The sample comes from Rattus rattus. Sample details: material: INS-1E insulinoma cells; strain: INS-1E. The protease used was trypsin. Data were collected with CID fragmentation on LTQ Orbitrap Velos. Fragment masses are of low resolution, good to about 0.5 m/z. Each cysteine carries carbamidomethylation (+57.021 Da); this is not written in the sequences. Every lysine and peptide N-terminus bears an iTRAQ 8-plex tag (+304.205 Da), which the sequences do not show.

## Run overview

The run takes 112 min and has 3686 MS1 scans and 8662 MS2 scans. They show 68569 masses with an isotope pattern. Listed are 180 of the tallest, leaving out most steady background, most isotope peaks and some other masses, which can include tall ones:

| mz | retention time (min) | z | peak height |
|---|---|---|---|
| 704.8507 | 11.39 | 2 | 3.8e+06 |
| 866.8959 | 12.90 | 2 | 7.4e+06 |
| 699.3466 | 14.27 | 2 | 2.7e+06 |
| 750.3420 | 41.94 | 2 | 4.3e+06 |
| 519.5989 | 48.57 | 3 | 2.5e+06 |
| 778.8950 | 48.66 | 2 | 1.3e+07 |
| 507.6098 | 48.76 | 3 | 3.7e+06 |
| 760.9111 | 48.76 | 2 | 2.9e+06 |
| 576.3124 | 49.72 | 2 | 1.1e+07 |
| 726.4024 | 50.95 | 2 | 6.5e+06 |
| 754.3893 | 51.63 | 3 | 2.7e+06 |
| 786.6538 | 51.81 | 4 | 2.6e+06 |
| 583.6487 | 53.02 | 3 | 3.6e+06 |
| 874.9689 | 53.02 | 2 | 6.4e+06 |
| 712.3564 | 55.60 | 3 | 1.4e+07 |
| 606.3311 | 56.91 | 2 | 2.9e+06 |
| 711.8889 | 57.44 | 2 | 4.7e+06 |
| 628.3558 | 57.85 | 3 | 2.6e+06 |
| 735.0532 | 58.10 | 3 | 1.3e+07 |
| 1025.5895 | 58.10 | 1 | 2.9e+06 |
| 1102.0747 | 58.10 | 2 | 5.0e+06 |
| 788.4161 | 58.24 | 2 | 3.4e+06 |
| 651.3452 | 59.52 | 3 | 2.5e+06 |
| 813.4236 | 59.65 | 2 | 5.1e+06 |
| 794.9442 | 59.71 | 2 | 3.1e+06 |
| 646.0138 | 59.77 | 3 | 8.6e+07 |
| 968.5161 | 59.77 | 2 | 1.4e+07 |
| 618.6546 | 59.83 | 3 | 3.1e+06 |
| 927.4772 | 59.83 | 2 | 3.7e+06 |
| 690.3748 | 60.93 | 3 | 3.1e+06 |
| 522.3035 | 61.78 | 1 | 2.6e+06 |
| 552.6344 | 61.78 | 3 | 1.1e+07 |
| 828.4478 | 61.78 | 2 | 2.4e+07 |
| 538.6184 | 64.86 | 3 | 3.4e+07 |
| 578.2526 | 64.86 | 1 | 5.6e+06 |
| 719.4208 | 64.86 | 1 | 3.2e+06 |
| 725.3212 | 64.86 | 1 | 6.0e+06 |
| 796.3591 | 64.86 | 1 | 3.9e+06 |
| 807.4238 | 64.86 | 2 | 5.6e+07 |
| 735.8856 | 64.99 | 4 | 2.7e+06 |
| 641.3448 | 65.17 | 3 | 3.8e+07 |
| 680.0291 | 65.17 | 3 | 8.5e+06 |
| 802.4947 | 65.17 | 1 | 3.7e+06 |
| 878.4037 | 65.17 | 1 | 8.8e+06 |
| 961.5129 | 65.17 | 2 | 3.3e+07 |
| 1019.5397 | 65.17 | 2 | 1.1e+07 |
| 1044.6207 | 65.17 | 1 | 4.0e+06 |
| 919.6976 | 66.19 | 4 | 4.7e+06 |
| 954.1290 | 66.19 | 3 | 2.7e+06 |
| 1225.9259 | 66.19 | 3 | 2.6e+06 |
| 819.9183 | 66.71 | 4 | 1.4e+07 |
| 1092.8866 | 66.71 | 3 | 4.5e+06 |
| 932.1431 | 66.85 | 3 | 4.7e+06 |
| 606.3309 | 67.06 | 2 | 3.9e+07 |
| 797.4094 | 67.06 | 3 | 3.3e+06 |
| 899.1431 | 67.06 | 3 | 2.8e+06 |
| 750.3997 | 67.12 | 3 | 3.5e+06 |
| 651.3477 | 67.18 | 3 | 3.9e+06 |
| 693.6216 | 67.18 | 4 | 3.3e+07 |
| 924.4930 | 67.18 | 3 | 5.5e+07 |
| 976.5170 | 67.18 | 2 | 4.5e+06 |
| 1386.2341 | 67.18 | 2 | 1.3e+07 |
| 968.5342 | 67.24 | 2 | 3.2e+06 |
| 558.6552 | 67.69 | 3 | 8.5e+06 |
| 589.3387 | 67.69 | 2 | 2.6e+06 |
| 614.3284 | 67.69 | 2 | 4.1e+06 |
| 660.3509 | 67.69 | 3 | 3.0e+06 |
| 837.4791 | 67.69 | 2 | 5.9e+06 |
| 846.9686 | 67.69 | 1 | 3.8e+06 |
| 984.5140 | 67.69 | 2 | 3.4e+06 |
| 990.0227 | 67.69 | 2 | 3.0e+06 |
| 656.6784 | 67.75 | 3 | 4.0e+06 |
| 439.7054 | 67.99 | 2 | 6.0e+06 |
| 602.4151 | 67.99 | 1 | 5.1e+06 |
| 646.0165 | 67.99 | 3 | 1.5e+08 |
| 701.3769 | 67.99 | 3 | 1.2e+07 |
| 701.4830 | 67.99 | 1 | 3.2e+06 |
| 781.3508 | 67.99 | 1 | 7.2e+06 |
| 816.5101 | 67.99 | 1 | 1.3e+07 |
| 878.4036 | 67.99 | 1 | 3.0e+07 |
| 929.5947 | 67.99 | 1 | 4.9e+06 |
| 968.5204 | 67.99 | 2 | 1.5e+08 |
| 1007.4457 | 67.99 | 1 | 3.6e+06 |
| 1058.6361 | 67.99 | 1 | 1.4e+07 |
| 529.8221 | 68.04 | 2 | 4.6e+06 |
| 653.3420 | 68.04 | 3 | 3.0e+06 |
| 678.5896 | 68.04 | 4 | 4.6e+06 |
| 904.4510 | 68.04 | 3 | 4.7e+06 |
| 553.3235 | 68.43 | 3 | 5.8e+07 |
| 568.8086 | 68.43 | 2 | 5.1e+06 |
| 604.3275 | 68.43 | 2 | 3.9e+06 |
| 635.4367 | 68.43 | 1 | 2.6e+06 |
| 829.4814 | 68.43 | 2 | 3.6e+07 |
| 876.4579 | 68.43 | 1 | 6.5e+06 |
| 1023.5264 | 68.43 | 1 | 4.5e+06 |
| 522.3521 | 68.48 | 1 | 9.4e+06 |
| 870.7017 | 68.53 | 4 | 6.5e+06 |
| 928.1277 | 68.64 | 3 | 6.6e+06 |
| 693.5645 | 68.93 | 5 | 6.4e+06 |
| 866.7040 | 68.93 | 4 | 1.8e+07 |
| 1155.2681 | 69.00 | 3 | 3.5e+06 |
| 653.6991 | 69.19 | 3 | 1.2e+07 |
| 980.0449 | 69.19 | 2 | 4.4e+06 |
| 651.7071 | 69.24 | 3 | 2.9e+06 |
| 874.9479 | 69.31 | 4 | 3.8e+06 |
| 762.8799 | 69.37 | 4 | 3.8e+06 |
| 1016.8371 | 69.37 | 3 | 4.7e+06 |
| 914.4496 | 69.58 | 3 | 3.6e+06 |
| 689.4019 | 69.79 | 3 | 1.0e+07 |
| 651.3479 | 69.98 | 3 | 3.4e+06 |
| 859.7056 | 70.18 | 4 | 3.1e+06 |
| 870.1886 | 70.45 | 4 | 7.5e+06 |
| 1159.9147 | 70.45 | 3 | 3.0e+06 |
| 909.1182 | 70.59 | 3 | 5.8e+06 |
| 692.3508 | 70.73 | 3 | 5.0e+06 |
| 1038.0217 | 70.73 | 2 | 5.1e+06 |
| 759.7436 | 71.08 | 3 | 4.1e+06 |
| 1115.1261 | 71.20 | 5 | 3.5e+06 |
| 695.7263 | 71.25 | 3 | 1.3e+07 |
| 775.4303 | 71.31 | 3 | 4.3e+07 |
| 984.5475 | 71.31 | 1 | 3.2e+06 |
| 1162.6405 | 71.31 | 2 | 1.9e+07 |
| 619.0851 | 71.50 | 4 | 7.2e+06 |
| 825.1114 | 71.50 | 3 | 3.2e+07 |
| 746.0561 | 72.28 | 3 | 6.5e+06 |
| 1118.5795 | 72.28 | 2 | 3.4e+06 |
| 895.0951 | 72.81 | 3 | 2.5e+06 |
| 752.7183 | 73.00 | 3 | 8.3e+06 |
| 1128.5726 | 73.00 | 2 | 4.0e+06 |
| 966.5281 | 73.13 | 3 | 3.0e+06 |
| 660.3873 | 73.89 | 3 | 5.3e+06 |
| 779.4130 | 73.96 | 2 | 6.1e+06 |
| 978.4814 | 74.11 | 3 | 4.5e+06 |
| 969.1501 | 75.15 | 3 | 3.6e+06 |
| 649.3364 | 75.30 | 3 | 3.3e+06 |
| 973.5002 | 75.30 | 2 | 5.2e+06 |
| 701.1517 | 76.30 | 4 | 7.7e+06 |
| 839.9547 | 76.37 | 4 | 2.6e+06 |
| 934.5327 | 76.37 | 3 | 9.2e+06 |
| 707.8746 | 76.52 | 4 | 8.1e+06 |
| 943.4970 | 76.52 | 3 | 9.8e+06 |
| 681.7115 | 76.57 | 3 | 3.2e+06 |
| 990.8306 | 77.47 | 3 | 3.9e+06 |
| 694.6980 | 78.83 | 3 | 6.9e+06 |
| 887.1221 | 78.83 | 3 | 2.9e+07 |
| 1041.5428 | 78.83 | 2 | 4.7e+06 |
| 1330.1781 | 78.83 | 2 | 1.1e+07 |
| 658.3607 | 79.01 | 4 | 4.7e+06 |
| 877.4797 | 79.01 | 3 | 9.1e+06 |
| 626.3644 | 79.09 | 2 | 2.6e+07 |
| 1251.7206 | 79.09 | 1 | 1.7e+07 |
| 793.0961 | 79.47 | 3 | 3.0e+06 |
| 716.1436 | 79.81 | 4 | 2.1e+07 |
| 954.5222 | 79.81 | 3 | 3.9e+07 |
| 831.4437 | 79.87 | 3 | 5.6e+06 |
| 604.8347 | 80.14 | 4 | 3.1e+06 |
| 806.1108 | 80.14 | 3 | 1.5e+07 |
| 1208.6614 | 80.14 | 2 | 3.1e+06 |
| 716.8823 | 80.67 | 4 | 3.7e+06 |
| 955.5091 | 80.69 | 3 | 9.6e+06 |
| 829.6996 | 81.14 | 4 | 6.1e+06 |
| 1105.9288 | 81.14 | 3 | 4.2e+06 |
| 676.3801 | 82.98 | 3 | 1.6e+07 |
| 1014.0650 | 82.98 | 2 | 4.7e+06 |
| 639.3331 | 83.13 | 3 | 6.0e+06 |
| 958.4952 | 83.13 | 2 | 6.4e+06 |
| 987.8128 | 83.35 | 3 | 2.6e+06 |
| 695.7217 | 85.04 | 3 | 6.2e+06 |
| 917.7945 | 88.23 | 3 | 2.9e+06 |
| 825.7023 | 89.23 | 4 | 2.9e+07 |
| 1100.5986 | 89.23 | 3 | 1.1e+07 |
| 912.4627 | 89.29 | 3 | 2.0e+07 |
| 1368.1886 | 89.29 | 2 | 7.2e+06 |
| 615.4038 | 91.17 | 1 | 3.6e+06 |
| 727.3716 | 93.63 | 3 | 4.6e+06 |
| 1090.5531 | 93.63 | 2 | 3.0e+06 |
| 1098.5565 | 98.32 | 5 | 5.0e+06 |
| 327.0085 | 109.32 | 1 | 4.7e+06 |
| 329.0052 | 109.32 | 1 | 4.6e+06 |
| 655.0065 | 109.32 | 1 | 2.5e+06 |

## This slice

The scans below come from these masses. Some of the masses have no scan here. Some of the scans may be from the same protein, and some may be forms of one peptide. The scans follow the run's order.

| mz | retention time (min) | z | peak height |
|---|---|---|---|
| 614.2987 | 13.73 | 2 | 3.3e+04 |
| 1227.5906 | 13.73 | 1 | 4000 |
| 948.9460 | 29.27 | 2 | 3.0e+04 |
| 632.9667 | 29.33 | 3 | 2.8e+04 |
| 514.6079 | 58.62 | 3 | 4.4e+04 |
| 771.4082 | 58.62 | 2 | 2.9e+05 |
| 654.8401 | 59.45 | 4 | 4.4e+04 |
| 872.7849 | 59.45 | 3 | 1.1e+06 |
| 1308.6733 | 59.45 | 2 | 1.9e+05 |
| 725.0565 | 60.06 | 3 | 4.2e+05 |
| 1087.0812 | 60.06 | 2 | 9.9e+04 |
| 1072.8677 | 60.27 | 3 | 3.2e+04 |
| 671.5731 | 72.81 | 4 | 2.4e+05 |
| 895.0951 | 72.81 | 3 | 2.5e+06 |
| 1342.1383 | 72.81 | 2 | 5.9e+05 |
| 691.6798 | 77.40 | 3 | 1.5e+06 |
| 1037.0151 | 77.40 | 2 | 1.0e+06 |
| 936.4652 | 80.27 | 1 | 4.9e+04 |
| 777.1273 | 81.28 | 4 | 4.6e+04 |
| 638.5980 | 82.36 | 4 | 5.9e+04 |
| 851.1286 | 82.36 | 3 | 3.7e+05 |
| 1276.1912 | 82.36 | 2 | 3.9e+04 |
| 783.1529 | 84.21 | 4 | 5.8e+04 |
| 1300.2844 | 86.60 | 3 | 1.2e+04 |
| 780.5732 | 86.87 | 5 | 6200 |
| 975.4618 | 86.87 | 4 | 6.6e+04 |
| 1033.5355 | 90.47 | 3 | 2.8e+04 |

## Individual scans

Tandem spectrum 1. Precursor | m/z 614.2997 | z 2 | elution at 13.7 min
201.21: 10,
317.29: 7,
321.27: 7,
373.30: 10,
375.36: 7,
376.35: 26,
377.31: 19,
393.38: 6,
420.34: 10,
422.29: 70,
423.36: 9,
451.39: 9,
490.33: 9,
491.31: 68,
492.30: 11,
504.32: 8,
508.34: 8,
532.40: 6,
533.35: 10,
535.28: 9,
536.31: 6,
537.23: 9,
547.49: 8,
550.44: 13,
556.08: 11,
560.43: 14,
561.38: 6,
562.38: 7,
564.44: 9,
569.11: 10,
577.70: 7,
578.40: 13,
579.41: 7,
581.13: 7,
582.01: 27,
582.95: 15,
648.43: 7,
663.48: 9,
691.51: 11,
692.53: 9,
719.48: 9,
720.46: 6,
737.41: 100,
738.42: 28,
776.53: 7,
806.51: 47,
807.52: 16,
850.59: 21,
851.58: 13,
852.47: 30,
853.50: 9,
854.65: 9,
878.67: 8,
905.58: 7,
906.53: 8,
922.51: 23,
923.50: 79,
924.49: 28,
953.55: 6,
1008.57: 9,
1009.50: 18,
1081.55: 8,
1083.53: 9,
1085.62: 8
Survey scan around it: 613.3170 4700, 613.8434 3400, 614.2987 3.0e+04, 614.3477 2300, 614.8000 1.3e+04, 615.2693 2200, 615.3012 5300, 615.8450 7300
Peptide: ADSLDCSR (high, 98%)
Peak labels: 376.35 is b1, 422.29 is y3, 423.36 is y3 isotope, 491.31 is b2, 492.30 is b2 isotope, 537.23 is y4, 550.44 is a3, 560.43 is b3-H2O, 578.40 is b3, 663.48 is a4, 691.51 is b4, 737.41 is y6, 738.42 is y6 isotope, 806.51 is b5, 807.52 is b5 isotope, 852.47 is y7, 853.50 is y7 isotope

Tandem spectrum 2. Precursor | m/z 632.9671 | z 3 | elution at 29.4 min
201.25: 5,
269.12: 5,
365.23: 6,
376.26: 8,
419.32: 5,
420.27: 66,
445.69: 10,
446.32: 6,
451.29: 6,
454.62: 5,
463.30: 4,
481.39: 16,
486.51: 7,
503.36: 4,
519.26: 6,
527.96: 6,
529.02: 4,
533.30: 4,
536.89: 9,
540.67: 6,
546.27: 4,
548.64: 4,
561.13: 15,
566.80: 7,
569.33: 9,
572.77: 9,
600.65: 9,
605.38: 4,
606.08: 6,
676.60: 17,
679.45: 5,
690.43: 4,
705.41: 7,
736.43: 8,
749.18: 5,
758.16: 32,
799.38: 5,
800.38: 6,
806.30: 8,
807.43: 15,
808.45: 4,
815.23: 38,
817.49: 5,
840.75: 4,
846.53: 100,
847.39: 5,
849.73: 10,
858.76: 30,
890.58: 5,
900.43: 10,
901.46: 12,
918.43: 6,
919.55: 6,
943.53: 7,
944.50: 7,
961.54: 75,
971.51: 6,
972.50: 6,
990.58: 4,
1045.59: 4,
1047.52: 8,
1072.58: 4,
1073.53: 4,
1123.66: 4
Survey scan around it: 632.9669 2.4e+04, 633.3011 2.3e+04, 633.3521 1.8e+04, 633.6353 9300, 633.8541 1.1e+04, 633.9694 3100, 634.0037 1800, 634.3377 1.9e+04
Peptide: ASTDGATATDRYNSY (high, 99%)
Peak labels: 269.12 is y2, 365.23 is y3-H2O, 376.26 is b1, 445.69 is b7-H2O 2+, 463.30 is b2, 481.39 is b8-H2O 2+, 536.89 is y9-H2O 2+, 600.65 is y11-H2O 2+, 676.60 is b11 2+, 679.45 is b4, 736.43 is b5, 758.16 is b12 2+, 799.38 is y6-H2O, 800.38 is y6-NH3, 807.43 is b6, 808.45 is b6 isotope, 815.23 is b13 2+, 817.49 is y6, 858.76 is b14 2+, 900.43 is y7-H2O, 901.46 is y7-NH3, 918.43 is y7, 961.54 is b8-H2O

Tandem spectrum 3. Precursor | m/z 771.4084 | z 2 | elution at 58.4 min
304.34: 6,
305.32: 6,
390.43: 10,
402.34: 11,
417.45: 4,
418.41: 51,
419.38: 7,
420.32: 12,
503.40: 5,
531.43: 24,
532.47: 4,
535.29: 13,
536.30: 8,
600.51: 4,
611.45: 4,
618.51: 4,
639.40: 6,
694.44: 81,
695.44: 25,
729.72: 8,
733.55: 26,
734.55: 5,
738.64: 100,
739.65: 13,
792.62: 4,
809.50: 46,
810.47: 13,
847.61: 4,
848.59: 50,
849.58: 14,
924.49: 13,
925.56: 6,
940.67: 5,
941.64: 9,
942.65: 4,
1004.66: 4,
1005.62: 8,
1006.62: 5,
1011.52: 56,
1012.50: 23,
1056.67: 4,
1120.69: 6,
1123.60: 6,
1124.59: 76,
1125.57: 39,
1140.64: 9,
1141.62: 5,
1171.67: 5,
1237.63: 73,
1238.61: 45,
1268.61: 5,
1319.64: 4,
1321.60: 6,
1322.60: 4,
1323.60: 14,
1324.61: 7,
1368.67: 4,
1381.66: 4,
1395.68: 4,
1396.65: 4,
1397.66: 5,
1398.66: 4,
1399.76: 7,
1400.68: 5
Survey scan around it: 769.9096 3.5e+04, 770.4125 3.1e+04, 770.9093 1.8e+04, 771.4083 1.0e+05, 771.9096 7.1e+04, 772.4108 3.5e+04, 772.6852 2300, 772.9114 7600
Peptide: LLSDDYEQVR (high, 99%)
Peak labels: 390.43 is a1, 402.34 is y3, 418.41 is b1, 419.38 is b1 isotope, 503.40 is a2, 531.43 is b2 or y4, 600.51 is b3-H2O, 618.51 is b3, 694.44 is y5, 695.44 is y5 isotope, 733.55 is b4, 734.55 is b4 isotope, 809.50 is y6, 810.47 is y6 isotope, 848.59 is b5, 849.58 is b5 isotope, 924.49 is y7, 925.56 is y7 isotope, 1011.52 is y8, 1012.50 is y8 isotope, 1123.60 is b7-NH3, 1124.59 is y9, 1125.57 is y9 isotope, 1140.64 is b7, 1141.62 is b7 isotope, 1268.61 is b8

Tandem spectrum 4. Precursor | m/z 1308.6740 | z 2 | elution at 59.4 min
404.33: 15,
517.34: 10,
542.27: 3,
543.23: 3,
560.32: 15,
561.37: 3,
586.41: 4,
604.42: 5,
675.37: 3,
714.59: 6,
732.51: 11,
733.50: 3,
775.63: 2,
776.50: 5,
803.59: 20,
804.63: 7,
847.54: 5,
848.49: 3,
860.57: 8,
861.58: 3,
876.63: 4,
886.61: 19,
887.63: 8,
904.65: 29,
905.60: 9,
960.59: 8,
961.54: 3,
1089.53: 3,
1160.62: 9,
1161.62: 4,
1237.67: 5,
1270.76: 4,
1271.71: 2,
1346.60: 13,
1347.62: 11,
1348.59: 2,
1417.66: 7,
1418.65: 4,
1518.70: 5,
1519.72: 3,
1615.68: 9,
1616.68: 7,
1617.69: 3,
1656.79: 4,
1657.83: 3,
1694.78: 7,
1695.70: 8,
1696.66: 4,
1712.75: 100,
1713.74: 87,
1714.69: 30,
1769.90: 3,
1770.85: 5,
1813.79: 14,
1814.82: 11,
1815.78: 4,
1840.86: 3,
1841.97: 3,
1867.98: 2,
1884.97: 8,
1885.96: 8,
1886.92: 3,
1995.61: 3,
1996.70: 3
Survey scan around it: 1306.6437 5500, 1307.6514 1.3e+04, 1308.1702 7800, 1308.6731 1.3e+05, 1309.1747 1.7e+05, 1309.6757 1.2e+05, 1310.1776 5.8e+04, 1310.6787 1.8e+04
Peptide: VLSQATPPTAGEAELATDQQER (high, 99%)
Peak labels: 404.33 is b1, 517.34 is b2, 542.27 is y4-H2O, 560.32 is y4, 561.37 is y4 isotope, 586.41 is b3-H2O, 604.42 is b3, 675.37 is y5, 714.59 is b4-H2O, 732.51 is b4, 733.50 is b4 isotope, 775.63 is a5, 776.50 is y6, 803.59 is b5, 804.63 is b5 isotope, 847.54 is y7, 848.49 is y7 isotope, 876.63 is a6, 886.61 is b6-H2O, 904.65 is b6, 905.60 is b6 isotope, 960.59 is y8, 961.54 is y8 isotope, 1089.53 is y9, 1160.62 is y10, 1161.62 is y10 isotope, 1270.76 is b10, 1346.60 is y12, 1347.62 is y12 isotope, 1417.66 is y13, 1418.65 is y13 isotope, 1518.70 is y14, 1519.72 is y14 isotope, 1615.68 is y15, 1616.68 is y15 isotope, 1656.79 is b14, 1657.83 is b14 isotope, 1694.78 is y16-H2O, 1695.70 is y16-H2O isotope, 1712.75 is y16, 1713.74 is y16 isotope, 1769.90 is b15, 1813.79 is y17, 1814.82 is y17 isotope, 1840.86 is b16, 1841.97 is b16 isotope, 1867.98 is y18-NH3, 1884.97 is y18, 1885.96 is y18 isotope

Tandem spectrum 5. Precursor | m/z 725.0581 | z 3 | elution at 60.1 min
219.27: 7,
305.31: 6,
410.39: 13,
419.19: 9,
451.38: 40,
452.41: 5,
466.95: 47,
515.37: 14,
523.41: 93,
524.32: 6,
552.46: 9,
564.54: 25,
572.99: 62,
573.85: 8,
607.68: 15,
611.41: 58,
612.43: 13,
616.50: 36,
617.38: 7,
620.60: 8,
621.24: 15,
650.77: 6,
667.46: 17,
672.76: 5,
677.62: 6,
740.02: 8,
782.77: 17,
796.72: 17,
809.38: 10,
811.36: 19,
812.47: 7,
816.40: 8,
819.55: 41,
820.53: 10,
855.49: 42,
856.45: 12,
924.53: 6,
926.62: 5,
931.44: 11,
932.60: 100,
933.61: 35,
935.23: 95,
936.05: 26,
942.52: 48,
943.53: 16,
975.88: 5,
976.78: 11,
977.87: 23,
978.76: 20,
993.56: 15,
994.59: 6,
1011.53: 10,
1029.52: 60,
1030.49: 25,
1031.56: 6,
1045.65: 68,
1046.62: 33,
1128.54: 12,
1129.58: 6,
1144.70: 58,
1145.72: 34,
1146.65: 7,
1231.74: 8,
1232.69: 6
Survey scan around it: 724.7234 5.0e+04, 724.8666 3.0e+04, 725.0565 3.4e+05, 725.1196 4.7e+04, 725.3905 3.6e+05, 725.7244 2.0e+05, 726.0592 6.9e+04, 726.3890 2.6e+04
Peptide: TGQDLLLVSSEDCK (high, 99%)
Peak labels: 410.39 is b5 2+, 451.38 is y1, 452.41 is y1 isotope, 466.95 is b6 2+, 515.37 is y6 2+, 523.41 is b7 2+, 572.99 is b8 2+, 607.68 is b9-H2O 2+, 611.41 is y2, 612.43 is y2 isotope, 616.50 is b9 2+, 621.24 is y8 2+, 819.55 is b5, 820.53 is b5 isotope, 855.49 is y4, 856.45 is y4 isotope, 924.53 is y5-H2O, 932.60 is b6, 933.61 is b6 isotope, 942.52 is y5, 943.53 is y5 isotope, 1011.53 is y6-H2O, 1029.52 is y6, 1030.49 is y6 isotope, 1045.65 is b7, 1046.62 is b7 isotope, 1128.54 is y7, 1129.58 is y7 isotope, 1144.70 is b8, 1145.72 is b8 isotope, 1231.74 is b9, 1232.69 is b9 isotope

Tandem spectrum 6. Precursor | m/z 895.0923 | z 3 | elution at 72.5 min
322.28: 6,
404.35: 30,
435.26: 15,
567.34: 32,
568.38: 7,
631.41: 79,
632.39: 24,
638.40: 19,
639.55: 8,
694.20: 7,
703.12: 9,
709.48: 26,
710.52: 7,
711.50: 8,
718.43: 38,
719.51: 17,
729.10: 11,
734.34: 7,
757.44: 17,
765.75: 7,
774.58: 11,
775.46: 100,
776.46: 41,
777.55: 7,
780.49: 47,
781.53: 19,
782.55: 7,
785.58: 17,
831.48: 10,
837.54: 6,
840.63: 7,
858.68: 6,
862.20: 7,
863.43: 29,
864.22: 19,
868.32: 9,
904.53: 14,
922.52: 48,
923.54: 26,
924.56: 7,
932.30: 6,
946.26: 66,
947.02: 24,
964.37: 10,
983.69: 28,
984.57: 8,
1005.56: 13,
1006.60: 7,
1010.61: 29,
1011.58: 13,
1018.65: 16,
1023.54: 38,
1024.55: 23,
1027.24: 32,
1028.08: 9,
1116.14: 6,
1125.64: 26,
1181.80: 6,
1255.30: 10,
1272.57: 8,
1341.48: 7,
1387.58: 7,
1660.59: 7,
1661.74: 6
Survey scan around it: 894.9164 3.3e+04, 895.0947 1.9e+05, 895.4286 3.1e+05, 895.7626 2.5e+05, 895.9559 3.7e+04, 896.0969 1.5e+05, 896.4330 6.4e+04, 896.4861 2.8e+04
Peptide: VYAAATEDM[+15.9949]DCLTFGSPVLM[+15.9949]R (high, 99%)
Peak labels: 322.28 is y2, 404.35 is b1, 435.26 is y3, 567.34 is b2, 568.38 is b2 isotope, 631.41 is y5, 632.39 is y5 isotope, 638.40 is b3, 639.55 is b3 isotope, 709.48 is b4, 710.52 is b4 isotope, 718.43 is y6, 719.51 is y6 isotope, 757.44 is y7-H2O, 774.58 is b11 2+, 775.46 is y7, 776.46 is y7 isotope, 780.49 is b5, 781.53 is b5 isotope, 837.54 is y14 2+, 904.53 is y8-H2O, 922.52 is y8, 923.54 is y8 isotope, 946.26 is b14-H2O 2+, 983.69 is b15 2+, 1005.56 is y9-H2O, 1010.61 is b7, 1011.58 is b7 isotope, 1023.54 is y9, 1024.55 is y9 isotope, 1027.24 is b16 2+, 1116.14 is b18-H2O 2+, 1125.64 is b8, 1181.80 is b19 2+, 1255.30 is b20 2+, 1272.57 is b9, 1387.58 is b10

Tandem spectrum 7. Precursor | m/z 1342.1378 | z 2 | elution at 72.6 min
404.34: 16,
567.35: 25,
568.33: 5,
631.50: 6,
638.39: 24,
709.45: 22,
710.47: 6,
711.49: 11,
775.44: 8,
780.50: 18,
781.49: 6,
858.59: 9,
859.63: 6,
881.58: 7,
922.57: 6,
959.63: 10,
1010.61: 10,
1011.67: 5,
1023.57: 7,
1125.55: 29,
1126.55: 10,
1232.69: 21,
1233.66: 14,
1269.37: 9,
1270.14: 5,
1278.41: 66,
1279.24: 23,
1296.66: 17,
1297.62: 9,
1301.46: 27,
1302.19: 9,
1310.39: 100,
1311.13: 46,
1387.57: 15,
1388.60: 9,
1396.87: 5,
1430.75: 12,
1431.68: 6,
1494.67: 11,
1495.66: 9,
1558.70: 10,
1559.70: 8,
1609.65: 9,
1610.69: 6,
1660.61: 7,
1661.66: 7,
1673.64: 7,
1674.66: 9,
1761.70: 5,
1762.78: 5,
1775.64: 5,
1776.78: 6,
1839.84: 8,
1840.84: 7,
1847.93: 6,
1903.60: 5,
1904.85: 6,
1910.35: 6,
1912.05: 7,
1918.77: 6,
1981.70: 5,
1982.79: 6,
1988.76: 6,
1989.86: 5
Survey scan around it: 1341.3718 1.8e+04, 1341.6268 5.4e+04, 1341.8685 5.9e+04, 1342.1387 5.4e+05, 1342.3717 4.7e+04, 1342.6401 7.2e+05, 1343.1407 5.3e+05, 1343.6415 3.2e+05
The same neutral mass as scan 6, at another charge and at about the same time. The peaks in common include that scan's b5, b7, b8, b10, y5, y7, y8 and y9.
Peptide: VYAAATEDM[+15.9949]DCLTFGSPVLM[+15.9949]R (high, 99%)
Peak labels: 404.34 is b1, 567.35 is b2, 568.33 is b2 isotope, 631.50 is y5, 638.39 is b3, 709.45 is b4, 710.47 is b4 isotope, 775.44 is y7, 780.50 is b5, 781.49 is b5 isotope, 881.58 is b6, 922.57 is y8, 1010.61 is b7, 1011.67 is b7 isotope, 1023.57 is y9, 1125.55 is b8, 1126.55 is b8 isotope, 1296.66 is y11, 1297.62 is y11 isotope, 1387.57 is b10, 1388.60 is b10 isotope, 1558.70 is y13, 1559.70 is y13 isotope, 1673.64 is y14, 1674.66 is y14 isotope, 1761.70 is b13, 1762.78 is b13 isotope

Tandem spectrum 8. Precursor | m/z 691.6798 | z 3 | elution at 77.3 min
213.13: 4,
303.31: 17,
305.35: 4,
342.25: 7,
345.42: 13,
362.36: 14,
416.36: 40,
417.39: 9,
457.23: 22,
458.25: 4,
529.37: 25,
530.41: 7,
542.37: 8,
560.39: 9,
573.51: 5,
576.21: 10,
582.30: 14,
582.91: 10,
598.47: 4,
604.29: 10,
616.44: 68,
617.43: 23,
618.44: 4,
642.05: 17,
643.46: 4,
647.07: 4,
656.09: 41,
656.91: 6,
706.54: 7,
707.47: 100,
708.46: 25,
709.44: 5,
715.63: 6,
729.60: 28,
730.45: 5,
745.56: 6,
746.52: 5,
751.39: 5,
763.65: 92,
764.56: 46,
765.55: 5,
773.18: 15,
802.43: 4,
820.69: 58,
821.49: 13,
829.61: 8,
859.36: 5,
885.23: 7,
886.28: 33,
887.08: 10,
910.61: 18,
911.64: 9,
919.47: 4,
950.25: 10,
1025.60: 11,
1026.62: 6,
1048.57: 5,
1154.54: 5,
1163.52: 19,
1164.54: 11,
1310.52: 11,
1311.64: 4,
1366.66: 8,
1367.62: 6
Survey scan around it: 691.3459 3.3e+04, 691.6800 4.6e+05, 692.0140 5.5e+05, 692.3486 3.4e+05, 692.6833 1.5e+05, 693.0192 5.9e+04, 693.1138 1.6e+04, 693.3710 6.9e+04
Peptide: GPTM[+15.9949]PDEDFFSLIQR (high, 99%)
Peak labels: 303.31 is y2, 362.36 is b1, 416.36 is y3, 417.39 is y3 isotope, 529.37 is y4, 530.41 is y4 isotope, 542.37 is b3-H2O, 560.39 is b3, 573.51 is b8-H2O 2+, 582.30 is b8 2+, 598.47 is y5-H2O, 616.44 is y5, 617.43 is y5 isotope, 647.07 is b9-H2O 2+, 656.09 is b9 2+, 707.47 is b4, 708.46 is b4 isotope, 729.60 is b10 2+, 745.56 is y6-H2O, 763.65 is y6, 764.56 is y6 isotope, 773.18 is b11 2+, 820.69 is b12-H2O 2+, 829.61 is b12 2+, 886.28 is b13 2+, 910.61 is y7, 911.64 is y7 isotope, 919.47 is b6, 950.25 is b14 2+, 1025.60 is y8, 1026.62 is y8 isotope, 1048.57 is b7, 1154.54 is y9, 1163.52 is b8, 1164.54 is b8 isotope, 1366.66 is y11, 1367.62 is y11 isotope

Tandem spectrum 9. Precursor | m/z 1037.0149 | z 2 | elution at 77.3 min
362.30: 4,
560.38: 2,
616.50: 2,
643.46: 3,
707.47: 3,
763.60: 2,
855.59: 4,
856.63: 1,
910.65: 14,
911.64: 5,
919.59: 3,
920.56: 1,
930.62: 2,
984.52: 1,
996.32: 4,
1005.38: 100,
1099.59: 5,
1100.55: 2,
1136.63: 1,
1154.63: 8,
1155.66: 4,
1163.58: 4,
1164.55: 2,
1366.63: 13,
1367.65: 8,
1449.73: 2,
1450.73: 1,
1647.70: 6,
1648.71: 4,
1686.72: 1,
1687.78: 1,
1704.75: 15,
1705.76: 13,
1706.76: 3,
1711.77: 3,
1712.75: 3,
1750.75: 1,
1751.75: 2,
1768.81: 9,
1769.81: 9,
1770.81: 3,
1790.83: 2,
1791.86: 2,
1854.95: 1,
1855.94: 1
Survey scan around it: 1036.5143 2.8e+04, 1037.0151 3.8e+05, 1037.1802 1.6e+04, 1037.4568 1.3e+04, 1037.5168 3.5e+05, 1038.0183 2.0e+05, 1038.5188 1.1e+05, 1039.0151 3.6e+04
The same neutral mass as scan 8, in a different charge state and at about the same time. Shared peaks include that scan's b3, b4, b6, b8, y5, y7, y9 and y11.
Peptide: GPTM[+15.9949]PDEDFFSLIQR (high, 99%)
Peak labels: 362.30 is b1, 560.38 is b3, 616.50 is y5, 707.47 is b4, 910.65 is y7, 911.64 is y7 isotope, 919.59 is b6, 920.56 is b6 isotope, 1136.63 is y9-H2O, 1154.63 is y9, 1155.66 is y9 isotope, 1163.58 is b8, 1164.55 is b8 isotope, 1366.63 is y11, 1367.65 is y11 isotope, 1711.77 is y14, 1712.75 is y14 isotope

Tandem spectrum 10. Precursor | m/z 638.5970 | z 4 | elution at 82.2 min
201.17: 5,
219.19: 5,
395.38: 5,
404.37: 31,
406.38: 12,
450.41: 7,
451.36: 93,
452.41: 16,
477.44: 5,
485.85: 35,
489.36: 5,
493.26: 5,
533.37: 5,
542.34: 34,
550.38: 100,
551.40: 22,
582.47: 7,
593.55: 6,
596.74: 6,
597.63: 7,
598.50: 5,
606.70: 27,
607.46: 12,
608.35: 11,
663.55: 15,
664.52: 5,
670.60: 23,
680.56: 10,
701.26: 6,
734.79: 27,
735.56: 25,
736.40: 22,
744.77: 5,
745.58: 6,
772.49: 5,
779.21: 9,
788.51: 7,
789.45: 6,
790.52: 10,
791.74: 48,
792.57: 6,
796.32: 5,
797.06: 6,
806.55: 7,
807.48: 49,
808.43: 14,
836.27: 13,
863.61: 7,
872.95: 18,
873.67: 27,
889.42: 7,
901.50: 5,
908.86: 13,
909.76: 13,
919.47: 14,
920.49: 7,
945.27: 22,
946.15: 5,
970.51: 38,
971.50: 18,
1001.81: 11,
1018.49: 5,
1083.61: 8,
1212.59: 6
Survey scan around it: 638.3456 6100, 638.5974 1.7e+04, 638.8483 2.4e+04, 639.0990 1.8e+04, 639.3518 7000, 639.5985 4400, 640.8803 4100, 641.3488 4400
Peptide: TSDQAYIEFESIEAIVK (high, 99%)
Peak labels: 404.37 is b5 2+, 406.38 is b1, 451.36 is y1, 452.41 is y1 isotope, 485.85 is b6 2+, 493.26 is b2, 533.37 is y2-NH3, 542.34 is b7 2+, 550.38 is y2, 551.40 is y2 isotope, 606.70 is b8 2+, 663.55 is y3, 664.52 is y3 isotope, 670.60 is y9 2+, 680.56 is b9 2+, 788.51 is b11 2+, 790.52 is b5-NH3, 791.74 is y11 2+, 807.48 is b5, 808.43 is b5 isotope, 863.61 is y5, 872.95 is y12 2+, 908.86 is y13 2+, 909.76 is b13 2+, 945.27 is b14 2+, 970.51 is b6, 971.50 is b6 isotope, 1001.81 is b15 2+, 1083.61 is b7, 1212.59 is b8

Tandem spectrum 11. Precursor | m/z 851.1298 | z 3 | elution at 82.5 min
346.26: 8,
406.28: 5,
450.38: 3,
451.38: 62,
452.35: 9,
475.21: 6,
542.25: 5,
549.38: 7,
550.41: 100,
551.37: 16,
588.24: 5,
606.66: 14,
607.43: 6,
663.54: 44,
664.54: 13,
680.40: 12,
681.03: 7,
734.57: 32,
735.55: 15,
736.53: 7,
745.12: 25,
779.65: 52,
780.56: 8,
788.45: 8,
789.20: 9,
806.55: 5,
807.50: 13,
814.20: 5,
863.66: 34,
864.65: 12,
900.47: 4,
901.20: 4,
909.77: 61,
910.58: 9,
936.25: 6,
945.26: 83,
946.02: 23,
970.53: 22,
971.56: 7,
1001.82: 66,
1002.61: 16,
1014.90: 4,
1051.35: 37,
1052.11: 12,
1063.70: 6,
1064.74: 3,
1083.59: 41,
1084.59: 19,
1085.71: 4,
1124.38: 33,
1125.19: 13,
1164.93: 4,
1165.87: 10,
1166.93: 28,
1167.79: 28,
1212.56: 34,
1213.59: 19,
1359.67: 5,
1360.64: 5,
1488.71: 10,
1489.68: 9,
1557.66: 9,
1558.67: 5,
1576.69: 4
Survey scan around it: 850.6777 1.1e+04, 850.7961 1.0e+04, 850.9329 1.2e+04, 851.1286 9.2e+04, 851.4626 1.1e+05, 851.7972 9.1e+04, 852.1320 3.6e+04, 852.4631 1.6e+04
The same neutral mass as scan 10, in a different charge state and at about the same time. Recurring here: that scan's b11 2+, b13 2+, b14 2+, b15 2+, y1, y2, y3 and y5.
Peptide: TSDQAYIEFESIEAIVK (high, 99%)
Peak labels: 406.28 is b1, 451.38 is y1, 452.35 is y1 isotope, 550.41 is y2, 551.37 is y2 isotope, 663.54 is y3, 664.54 is y3 isotope, 680.40 is b9 2+, 734.57 is y4, 735.55 is y4 isotope, 745.12 is b10 2+, 779.65 is b11-H2O 2+, 788.45 is b11 2+, 807.50 is b5, 863.66 is y5, 864.65 is y5 isotope, 900.47 is b13-H2O 2+, 909.77 is b13 2+, 936.25 is b14-H2O 2+, 945.26 is b14 2+, 970.53 is b6, 971.56 is b6 isotope, 1001.82 is b15 2+, 1051.35 is b16 2+, 1063.70 is y7, 1083.59 is b7, 1084.59 is b7 isotope, 1212.56 is b8, 1213.59 is b8 isotope, 1359.67 is b9, 1360.64 is b9 isotope, 1488.71 is b10, 1489.68 is b10 isotope

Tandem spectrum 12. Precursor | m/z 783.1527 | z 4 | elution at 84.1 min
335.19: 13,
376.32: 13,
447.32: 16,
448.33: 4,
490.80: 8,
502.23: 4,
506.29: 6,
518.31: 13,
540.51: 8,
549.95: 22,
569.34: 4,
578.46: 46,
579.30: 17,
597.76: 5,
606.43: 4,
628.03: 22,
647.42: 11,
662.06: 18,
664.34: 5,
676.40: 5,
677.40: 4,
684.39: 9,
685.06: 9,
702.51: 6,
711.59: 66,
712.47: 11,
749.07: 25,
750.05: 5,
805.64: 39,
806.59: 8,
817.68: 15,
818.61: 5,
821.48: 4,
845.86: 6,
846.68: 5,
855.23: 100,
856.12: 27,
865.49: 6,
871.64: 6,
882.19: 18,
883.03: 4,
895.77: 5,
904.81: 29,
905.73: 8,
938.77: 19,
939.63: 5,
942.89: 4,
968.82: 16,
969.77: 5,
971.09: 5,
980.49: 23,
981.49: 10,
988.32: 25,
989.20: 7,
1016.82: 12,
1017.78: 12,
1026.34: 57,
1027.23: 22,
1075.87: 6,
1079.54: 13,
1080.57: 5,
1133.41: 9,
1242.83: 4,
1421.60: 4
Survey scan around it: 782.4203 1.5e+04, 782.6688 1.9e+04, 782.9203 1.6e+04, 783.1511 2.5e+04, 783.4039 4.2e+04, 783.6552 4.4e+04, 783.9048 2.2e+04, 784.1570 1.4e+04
Peptide: AAAEW[+31.9898]DVDQVVIELVGSKEDCR (fairly high, 90%)
Peak labels: 335.19 is y2, 376.32 is b1, 447.32 is b2, 448.33 is b2 isotope, 506.29 is y5 2+, 518.31 is b3, 549.95 is y6 2+, 578.46 is y7 2+, 579.30 is y4, 628.03 is y8 2+, 647.42 is b4, 662.06 is b9 2+, 684.39 is y9 2+ or y15 3+, 711.59 is b10 2+ or y16-H2O 3+, 749.07 is y10 2+, 805.64 is y11 2+, 817.68 is b12 2+, 855.23 is y12 2+, 865.49 is b5, 882.19 is b13 2+, 904.81 is y13 2+, 938.77 is b14 2+, 968.82 is y14 2+, 980.49 is b6, 981.49 is b6 isotope, 988.32 is b15 2+, 1016.82 is b16 2+, 1026.34 is y15 2+, 1075.87 is y16 2+, 1079.54 is b7, 1133.41 is y17 2+, 1421.60 is b10

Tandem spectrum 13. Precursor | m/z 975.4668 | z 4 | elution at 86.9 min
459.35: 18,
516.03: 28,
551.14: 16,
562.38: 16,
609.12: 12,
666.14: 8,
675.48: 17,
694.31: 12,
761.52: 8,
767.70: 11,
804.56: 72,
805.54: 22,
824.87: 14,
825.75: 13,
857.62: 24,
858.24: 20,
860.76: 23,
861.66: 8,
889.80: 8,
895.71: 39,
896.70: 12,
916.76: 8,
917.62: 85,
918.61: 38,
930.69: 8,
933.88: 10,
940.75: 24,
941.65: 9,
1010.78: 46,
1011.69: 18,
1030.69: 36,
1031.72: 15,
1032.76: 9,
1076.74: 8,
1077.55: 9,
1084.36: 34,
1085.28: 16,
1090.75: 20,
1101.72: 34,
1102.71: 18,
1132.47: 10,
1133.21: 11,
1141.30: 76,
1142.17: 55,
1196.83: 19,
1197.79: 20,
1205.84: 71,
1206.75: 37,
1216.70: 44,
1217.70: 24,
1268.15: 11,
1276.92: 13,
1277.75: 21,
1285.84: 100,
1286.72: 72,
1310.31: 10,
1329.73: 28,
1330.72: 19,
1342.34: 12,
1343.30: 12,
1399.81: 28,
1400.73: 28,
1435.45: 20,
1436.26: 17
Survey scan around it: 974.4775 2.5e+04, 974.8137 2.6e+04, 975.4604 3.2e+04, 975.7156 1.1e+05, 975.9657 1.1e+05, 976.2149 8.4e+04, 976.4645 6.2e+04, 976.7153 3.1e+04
Peptide: EGALELLADLCENM[+15.9949]DNAADFCQLSGM[+15.9949]HLLVGR (high, 99%)
Peak labels: 562.38 is b3, 675.48 is b4, 767.70 is y13 2+, 804.56 is b5, 805.54 is b5 isotope, 917.62 is b6, 918.61 is b6 isotope, 1010.78 is y18 2+, 1030.69 is b7, 1031.72 is b7 isotope, 1084.36 is y19 2+, 1090.75 is b17 2+, 1101.72 is b8, 1102.71 is b8 isotope, 1141.30 is y20 2+, 1205.84 is y21 2+, 1216.70 is b9, 1217.70 is b9 isotope, 1285.84 is y22 2+, 1329.73 is b10, 1330.72 is b10 isotope, 1342.34 is y23 2+, 1399.81 is y24 2+, 1435.45 is y25 2+

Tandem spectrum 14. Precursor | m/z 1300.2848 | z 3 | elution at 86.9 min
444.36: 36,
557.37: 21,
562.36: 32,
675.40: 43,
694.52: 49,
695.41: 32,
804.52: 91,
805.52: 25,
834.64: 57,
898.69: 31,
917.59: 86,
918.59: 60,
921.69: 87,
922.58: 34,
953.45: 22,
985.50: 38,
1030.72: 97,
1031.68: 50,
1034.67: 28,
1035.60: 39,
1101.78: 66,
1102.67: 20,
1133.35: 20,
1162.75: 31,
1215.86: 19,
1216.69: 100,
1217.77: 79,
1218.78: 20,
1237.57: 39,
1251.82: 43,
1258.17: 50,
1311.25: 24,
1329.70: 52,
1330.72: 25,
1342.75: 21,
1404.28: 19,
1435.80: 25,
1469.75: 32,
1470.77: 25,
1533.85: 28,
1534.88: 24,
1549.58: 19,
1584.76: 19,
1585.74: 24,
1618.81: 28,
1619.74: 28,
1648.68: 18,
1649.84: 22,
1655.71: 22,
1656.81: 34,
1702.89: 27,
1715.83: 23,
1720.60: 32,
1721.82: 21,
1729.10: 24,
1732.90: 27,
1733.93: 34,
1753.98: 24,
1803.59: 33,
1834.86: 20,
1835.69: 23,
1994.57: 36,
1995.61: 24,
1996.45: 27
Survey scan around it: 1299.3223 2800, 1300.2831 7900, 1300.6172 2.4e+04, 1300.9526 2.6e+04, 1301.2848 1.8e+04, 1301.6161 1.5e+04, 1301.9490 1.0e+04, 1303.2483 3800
Same neutral mass as scan 13, in a different charge state and at about the same time. The peaks in common include scan 13's b3, b4, b5, b6, b7, b8, b9 and b10.
Peptide: EGALELLADLCENM[+15.9949]DNAADFCQLSGM[+15.9949]HLLVGR (high, 99%)
Peak labels: 444.36 is y4, 557.37 is y5, 562.36 is b3, 675.40 is b4, 694.52 is y6, 804.52 is b5, 805.52 is b5 isotope, 898.69 is y8, 917.59 is b6, 918.59 is b6 isotope, 953.45 is y17 2+, 985.50 is y9, 1030.72 is b7, 1031.68 is b7 isotope, 1101.78 is b8, 1102.67 is b8 isotope, 1216.69 is b9, 1217.77 is b9 isotope, 1329.70 is b10, 1330.72 is b10 isotope, 1533.85 is y13, 1534.88 is y13 isotope, 1618.81 is b12, 1619.74 is b12 isotope, 1702.89 is y15-NH3, 1715.83 is b13-NH3, 1732.90 is b13, 1834.86 is b30 2+

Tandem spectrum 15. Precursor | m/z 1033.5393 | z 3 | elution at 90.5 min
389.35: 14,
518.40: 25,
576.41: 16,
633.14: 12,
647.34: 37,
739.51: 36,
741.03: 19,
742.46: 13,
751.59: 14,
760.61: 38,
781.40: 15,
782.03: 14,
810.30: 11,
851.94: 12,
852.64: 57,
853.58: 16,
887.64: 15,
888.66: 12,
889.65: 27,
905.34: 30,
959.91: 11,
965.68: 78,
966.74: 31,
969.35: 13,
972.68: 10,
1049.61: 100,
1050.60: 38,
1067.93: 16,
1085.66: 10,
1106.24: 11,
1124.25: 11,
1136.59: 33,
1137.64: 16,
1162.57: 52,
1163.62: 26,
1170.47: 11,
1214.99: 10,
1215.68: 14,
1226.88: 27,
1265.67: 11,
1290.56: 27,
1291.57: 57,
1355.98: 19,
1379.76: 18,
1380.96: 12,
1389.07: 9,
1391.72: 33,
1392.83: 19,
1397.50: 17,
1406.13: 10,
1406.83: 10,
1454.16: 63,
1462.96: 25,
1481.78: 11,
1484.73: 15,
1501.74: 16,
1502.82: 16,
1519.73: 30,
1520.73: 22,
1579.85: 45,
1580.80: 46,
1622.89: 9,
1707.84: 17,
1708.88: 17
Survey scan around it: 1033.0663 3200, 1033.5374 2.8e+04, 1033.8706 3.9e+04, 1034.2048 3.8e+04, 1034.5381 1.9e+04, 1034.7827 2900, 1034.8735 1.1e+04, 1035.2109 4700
Peptide: SLAYILGNQDTVQTQICELEETIR (high, 99%)
Peak labels: 389.35 is y3, 518.40 is y4, 576.41 is b3, 633.14 is b9 2+, 647.34 is y5, 739.51 is b4, 742.46 is y6-H2O, 751.59 is y12-H2O 2+, 760.61 is y6 or y12 2+, 810.30 is y13 2+, 852.64 is b5, 853.58 is b5 isotope, 889.65 is y7, 905.34 is b14 2+, 965.68 is b6, 966.74 is b6 isotope, 969.35 is b15 2+, 1049.61 is y8, 1050.60 is y8 isotope, 1067.93 is y18 2+, 1124.25 is y19 2+, 1136.59 is b8, 1137.64 is b8 isotope, 1162.57 is y9, 1163.62 is y9 isotope, 1170.47 is b18 2+, 1226.88 is b19 2+, 1290.56 is y10, 1291.57 is b20 2+, 1355.98 is b21 2+, 1379.76 is b10, 1380.96 is b10 isotope, 1391.72 is y11, 1392.83 is y11 isotope, 1397.50 is b22-H2O 2+, 1406.13 is b22 2+, 1454.16 is b23-H2O 2+, 1462.96 is b23 2+ or b11-H2O, 1519.73 is y12, 1520.73 is y12 isotope, 1579.85 is b12, 1580.80 is b12 isotope, 1707.84 is b13, 1708.88 is b13 isotope

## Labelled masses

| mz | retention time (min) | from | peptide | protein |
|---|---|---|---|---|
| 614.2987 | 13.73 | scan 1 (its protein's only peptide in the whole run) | ADSLDCSR | Bms1 (rests on one peptide) |
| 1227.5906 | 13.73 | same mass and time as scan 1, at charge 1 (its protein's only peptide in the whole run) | ADSLDCSR | Bms1 (rests on one peptide) |
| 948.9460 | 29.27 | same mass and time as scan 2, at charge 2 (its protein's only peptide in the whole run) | ASTDGATATDRYNSY | Zc3h4 (rests on one peptide) |
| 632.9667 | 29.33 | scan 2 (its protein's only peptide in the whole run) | ASTDGATATDRYNSY | Zc3h4 (rests on one peptide) |
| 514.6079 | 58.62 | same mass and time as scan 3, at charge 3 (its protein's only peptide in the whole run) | LLSDDYEQVR | Ints4 (rests on one peptide) |
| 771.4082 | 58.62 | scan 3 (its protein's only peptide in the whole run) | LLSDDYEQVR | Ints4 (rests on one peptide) |
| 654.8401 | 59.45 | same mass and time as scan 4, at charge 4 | VLSQATPPTAGEAELATDQQER | Hspbp1 |
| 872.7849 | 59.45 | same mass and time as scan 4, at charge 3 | VLSQATPPTAGEAELATDQQER | Hspbp1 |
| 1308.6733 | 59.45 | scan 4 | VLSQATPPTAGEAELATDQQER | Hspbp1 |
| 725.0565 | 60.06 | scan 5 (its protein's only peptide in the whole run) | TGQDLLLVSSEDCK | Fam234a (rests on one peptide) |
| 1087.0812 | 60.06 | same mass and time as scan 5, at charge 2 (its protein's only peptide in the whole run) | TGQDLLLVSSEDCK | Fam234a (rests on one peptide) |
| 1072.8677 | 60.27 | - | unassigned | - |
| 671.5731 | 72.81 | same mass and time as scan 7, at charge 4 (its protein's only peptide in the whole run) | VYAAATEDM[+15.9949]DCLTFGSPVLM[+15.9949]R | Fen1 (rests on one peptide) |
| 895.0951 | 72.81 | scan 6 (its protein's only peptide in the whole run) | VYAAATEDM[+15.9949]DCLTFGSPVLM[+15.9949]R | Fen1 (rests on one peptide) |
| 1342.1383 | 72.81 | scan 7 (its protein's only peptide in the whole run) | VYAAATEDM[+15.9949]DCLTFGSPVLM[+15.9949]R | Fen1 (rests on one peptide) |
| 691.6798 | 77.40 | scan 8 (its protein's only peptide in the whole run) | GPTM[+15.9949]PDEDFFSLIQR | Gpsm1 (rests on one peptide) |
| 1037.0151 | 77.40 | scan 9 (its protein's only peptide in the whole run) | GPTM[+15.9949]PDEDFFSLIQR | Gpsm1 (rests on one peptide) |
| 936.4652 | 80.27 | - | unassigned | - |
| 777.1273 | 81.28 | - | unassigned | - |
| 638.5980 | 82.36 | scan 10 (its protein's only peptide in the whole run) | TSDQAYIEFESIEAIVK | Inppl1 (rests on one peptide) |
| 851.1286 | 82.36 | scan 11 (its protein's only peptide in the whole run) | TSDQAYIEFESIEAIVK | Inppl1 (rests on one peptide) |
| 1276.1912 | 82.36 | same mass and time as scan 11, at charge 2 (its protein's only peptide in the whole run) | TSDQAYIEFESIEAIVK | Inppl1 (rests on one peptide) |
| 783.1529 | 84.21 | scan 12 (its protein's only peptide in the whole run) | AAAEW[+31.9898]DVDQVVIELVGSKEDCR | Dop1b (rests on one peptide) |
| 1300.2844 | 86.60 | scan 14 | EGALELLADLCENM[+15.9949]DNAADFCQLSGM[+15.9949]HLLVGR | Hspbp1 |
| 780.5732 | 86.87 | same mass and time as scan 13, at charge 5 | EGALELLADLCENM[+15.9949]DNAADFCQLSGM[+15.9949]HLLVGR | Hspbp1 |
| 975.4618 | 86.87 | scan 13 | EGALELLADLCENM[+15.9949]DNAADFCQLSGM[+15.9949]HLLVGR | Hspbp1 |
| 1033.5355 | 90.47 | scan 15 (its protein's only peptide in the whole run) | SLAYILGNQDTVQTQICELEETIR | Trim46 (rests on one peptide) |

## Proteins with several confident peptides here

- Scans 4, 13 and 14: 2 peptides of Hsp70-binding protein 1 (Hspbp1, Q6IMX7, Rattus norvegicus). These scans cover residues 97-150 of its 357 residues.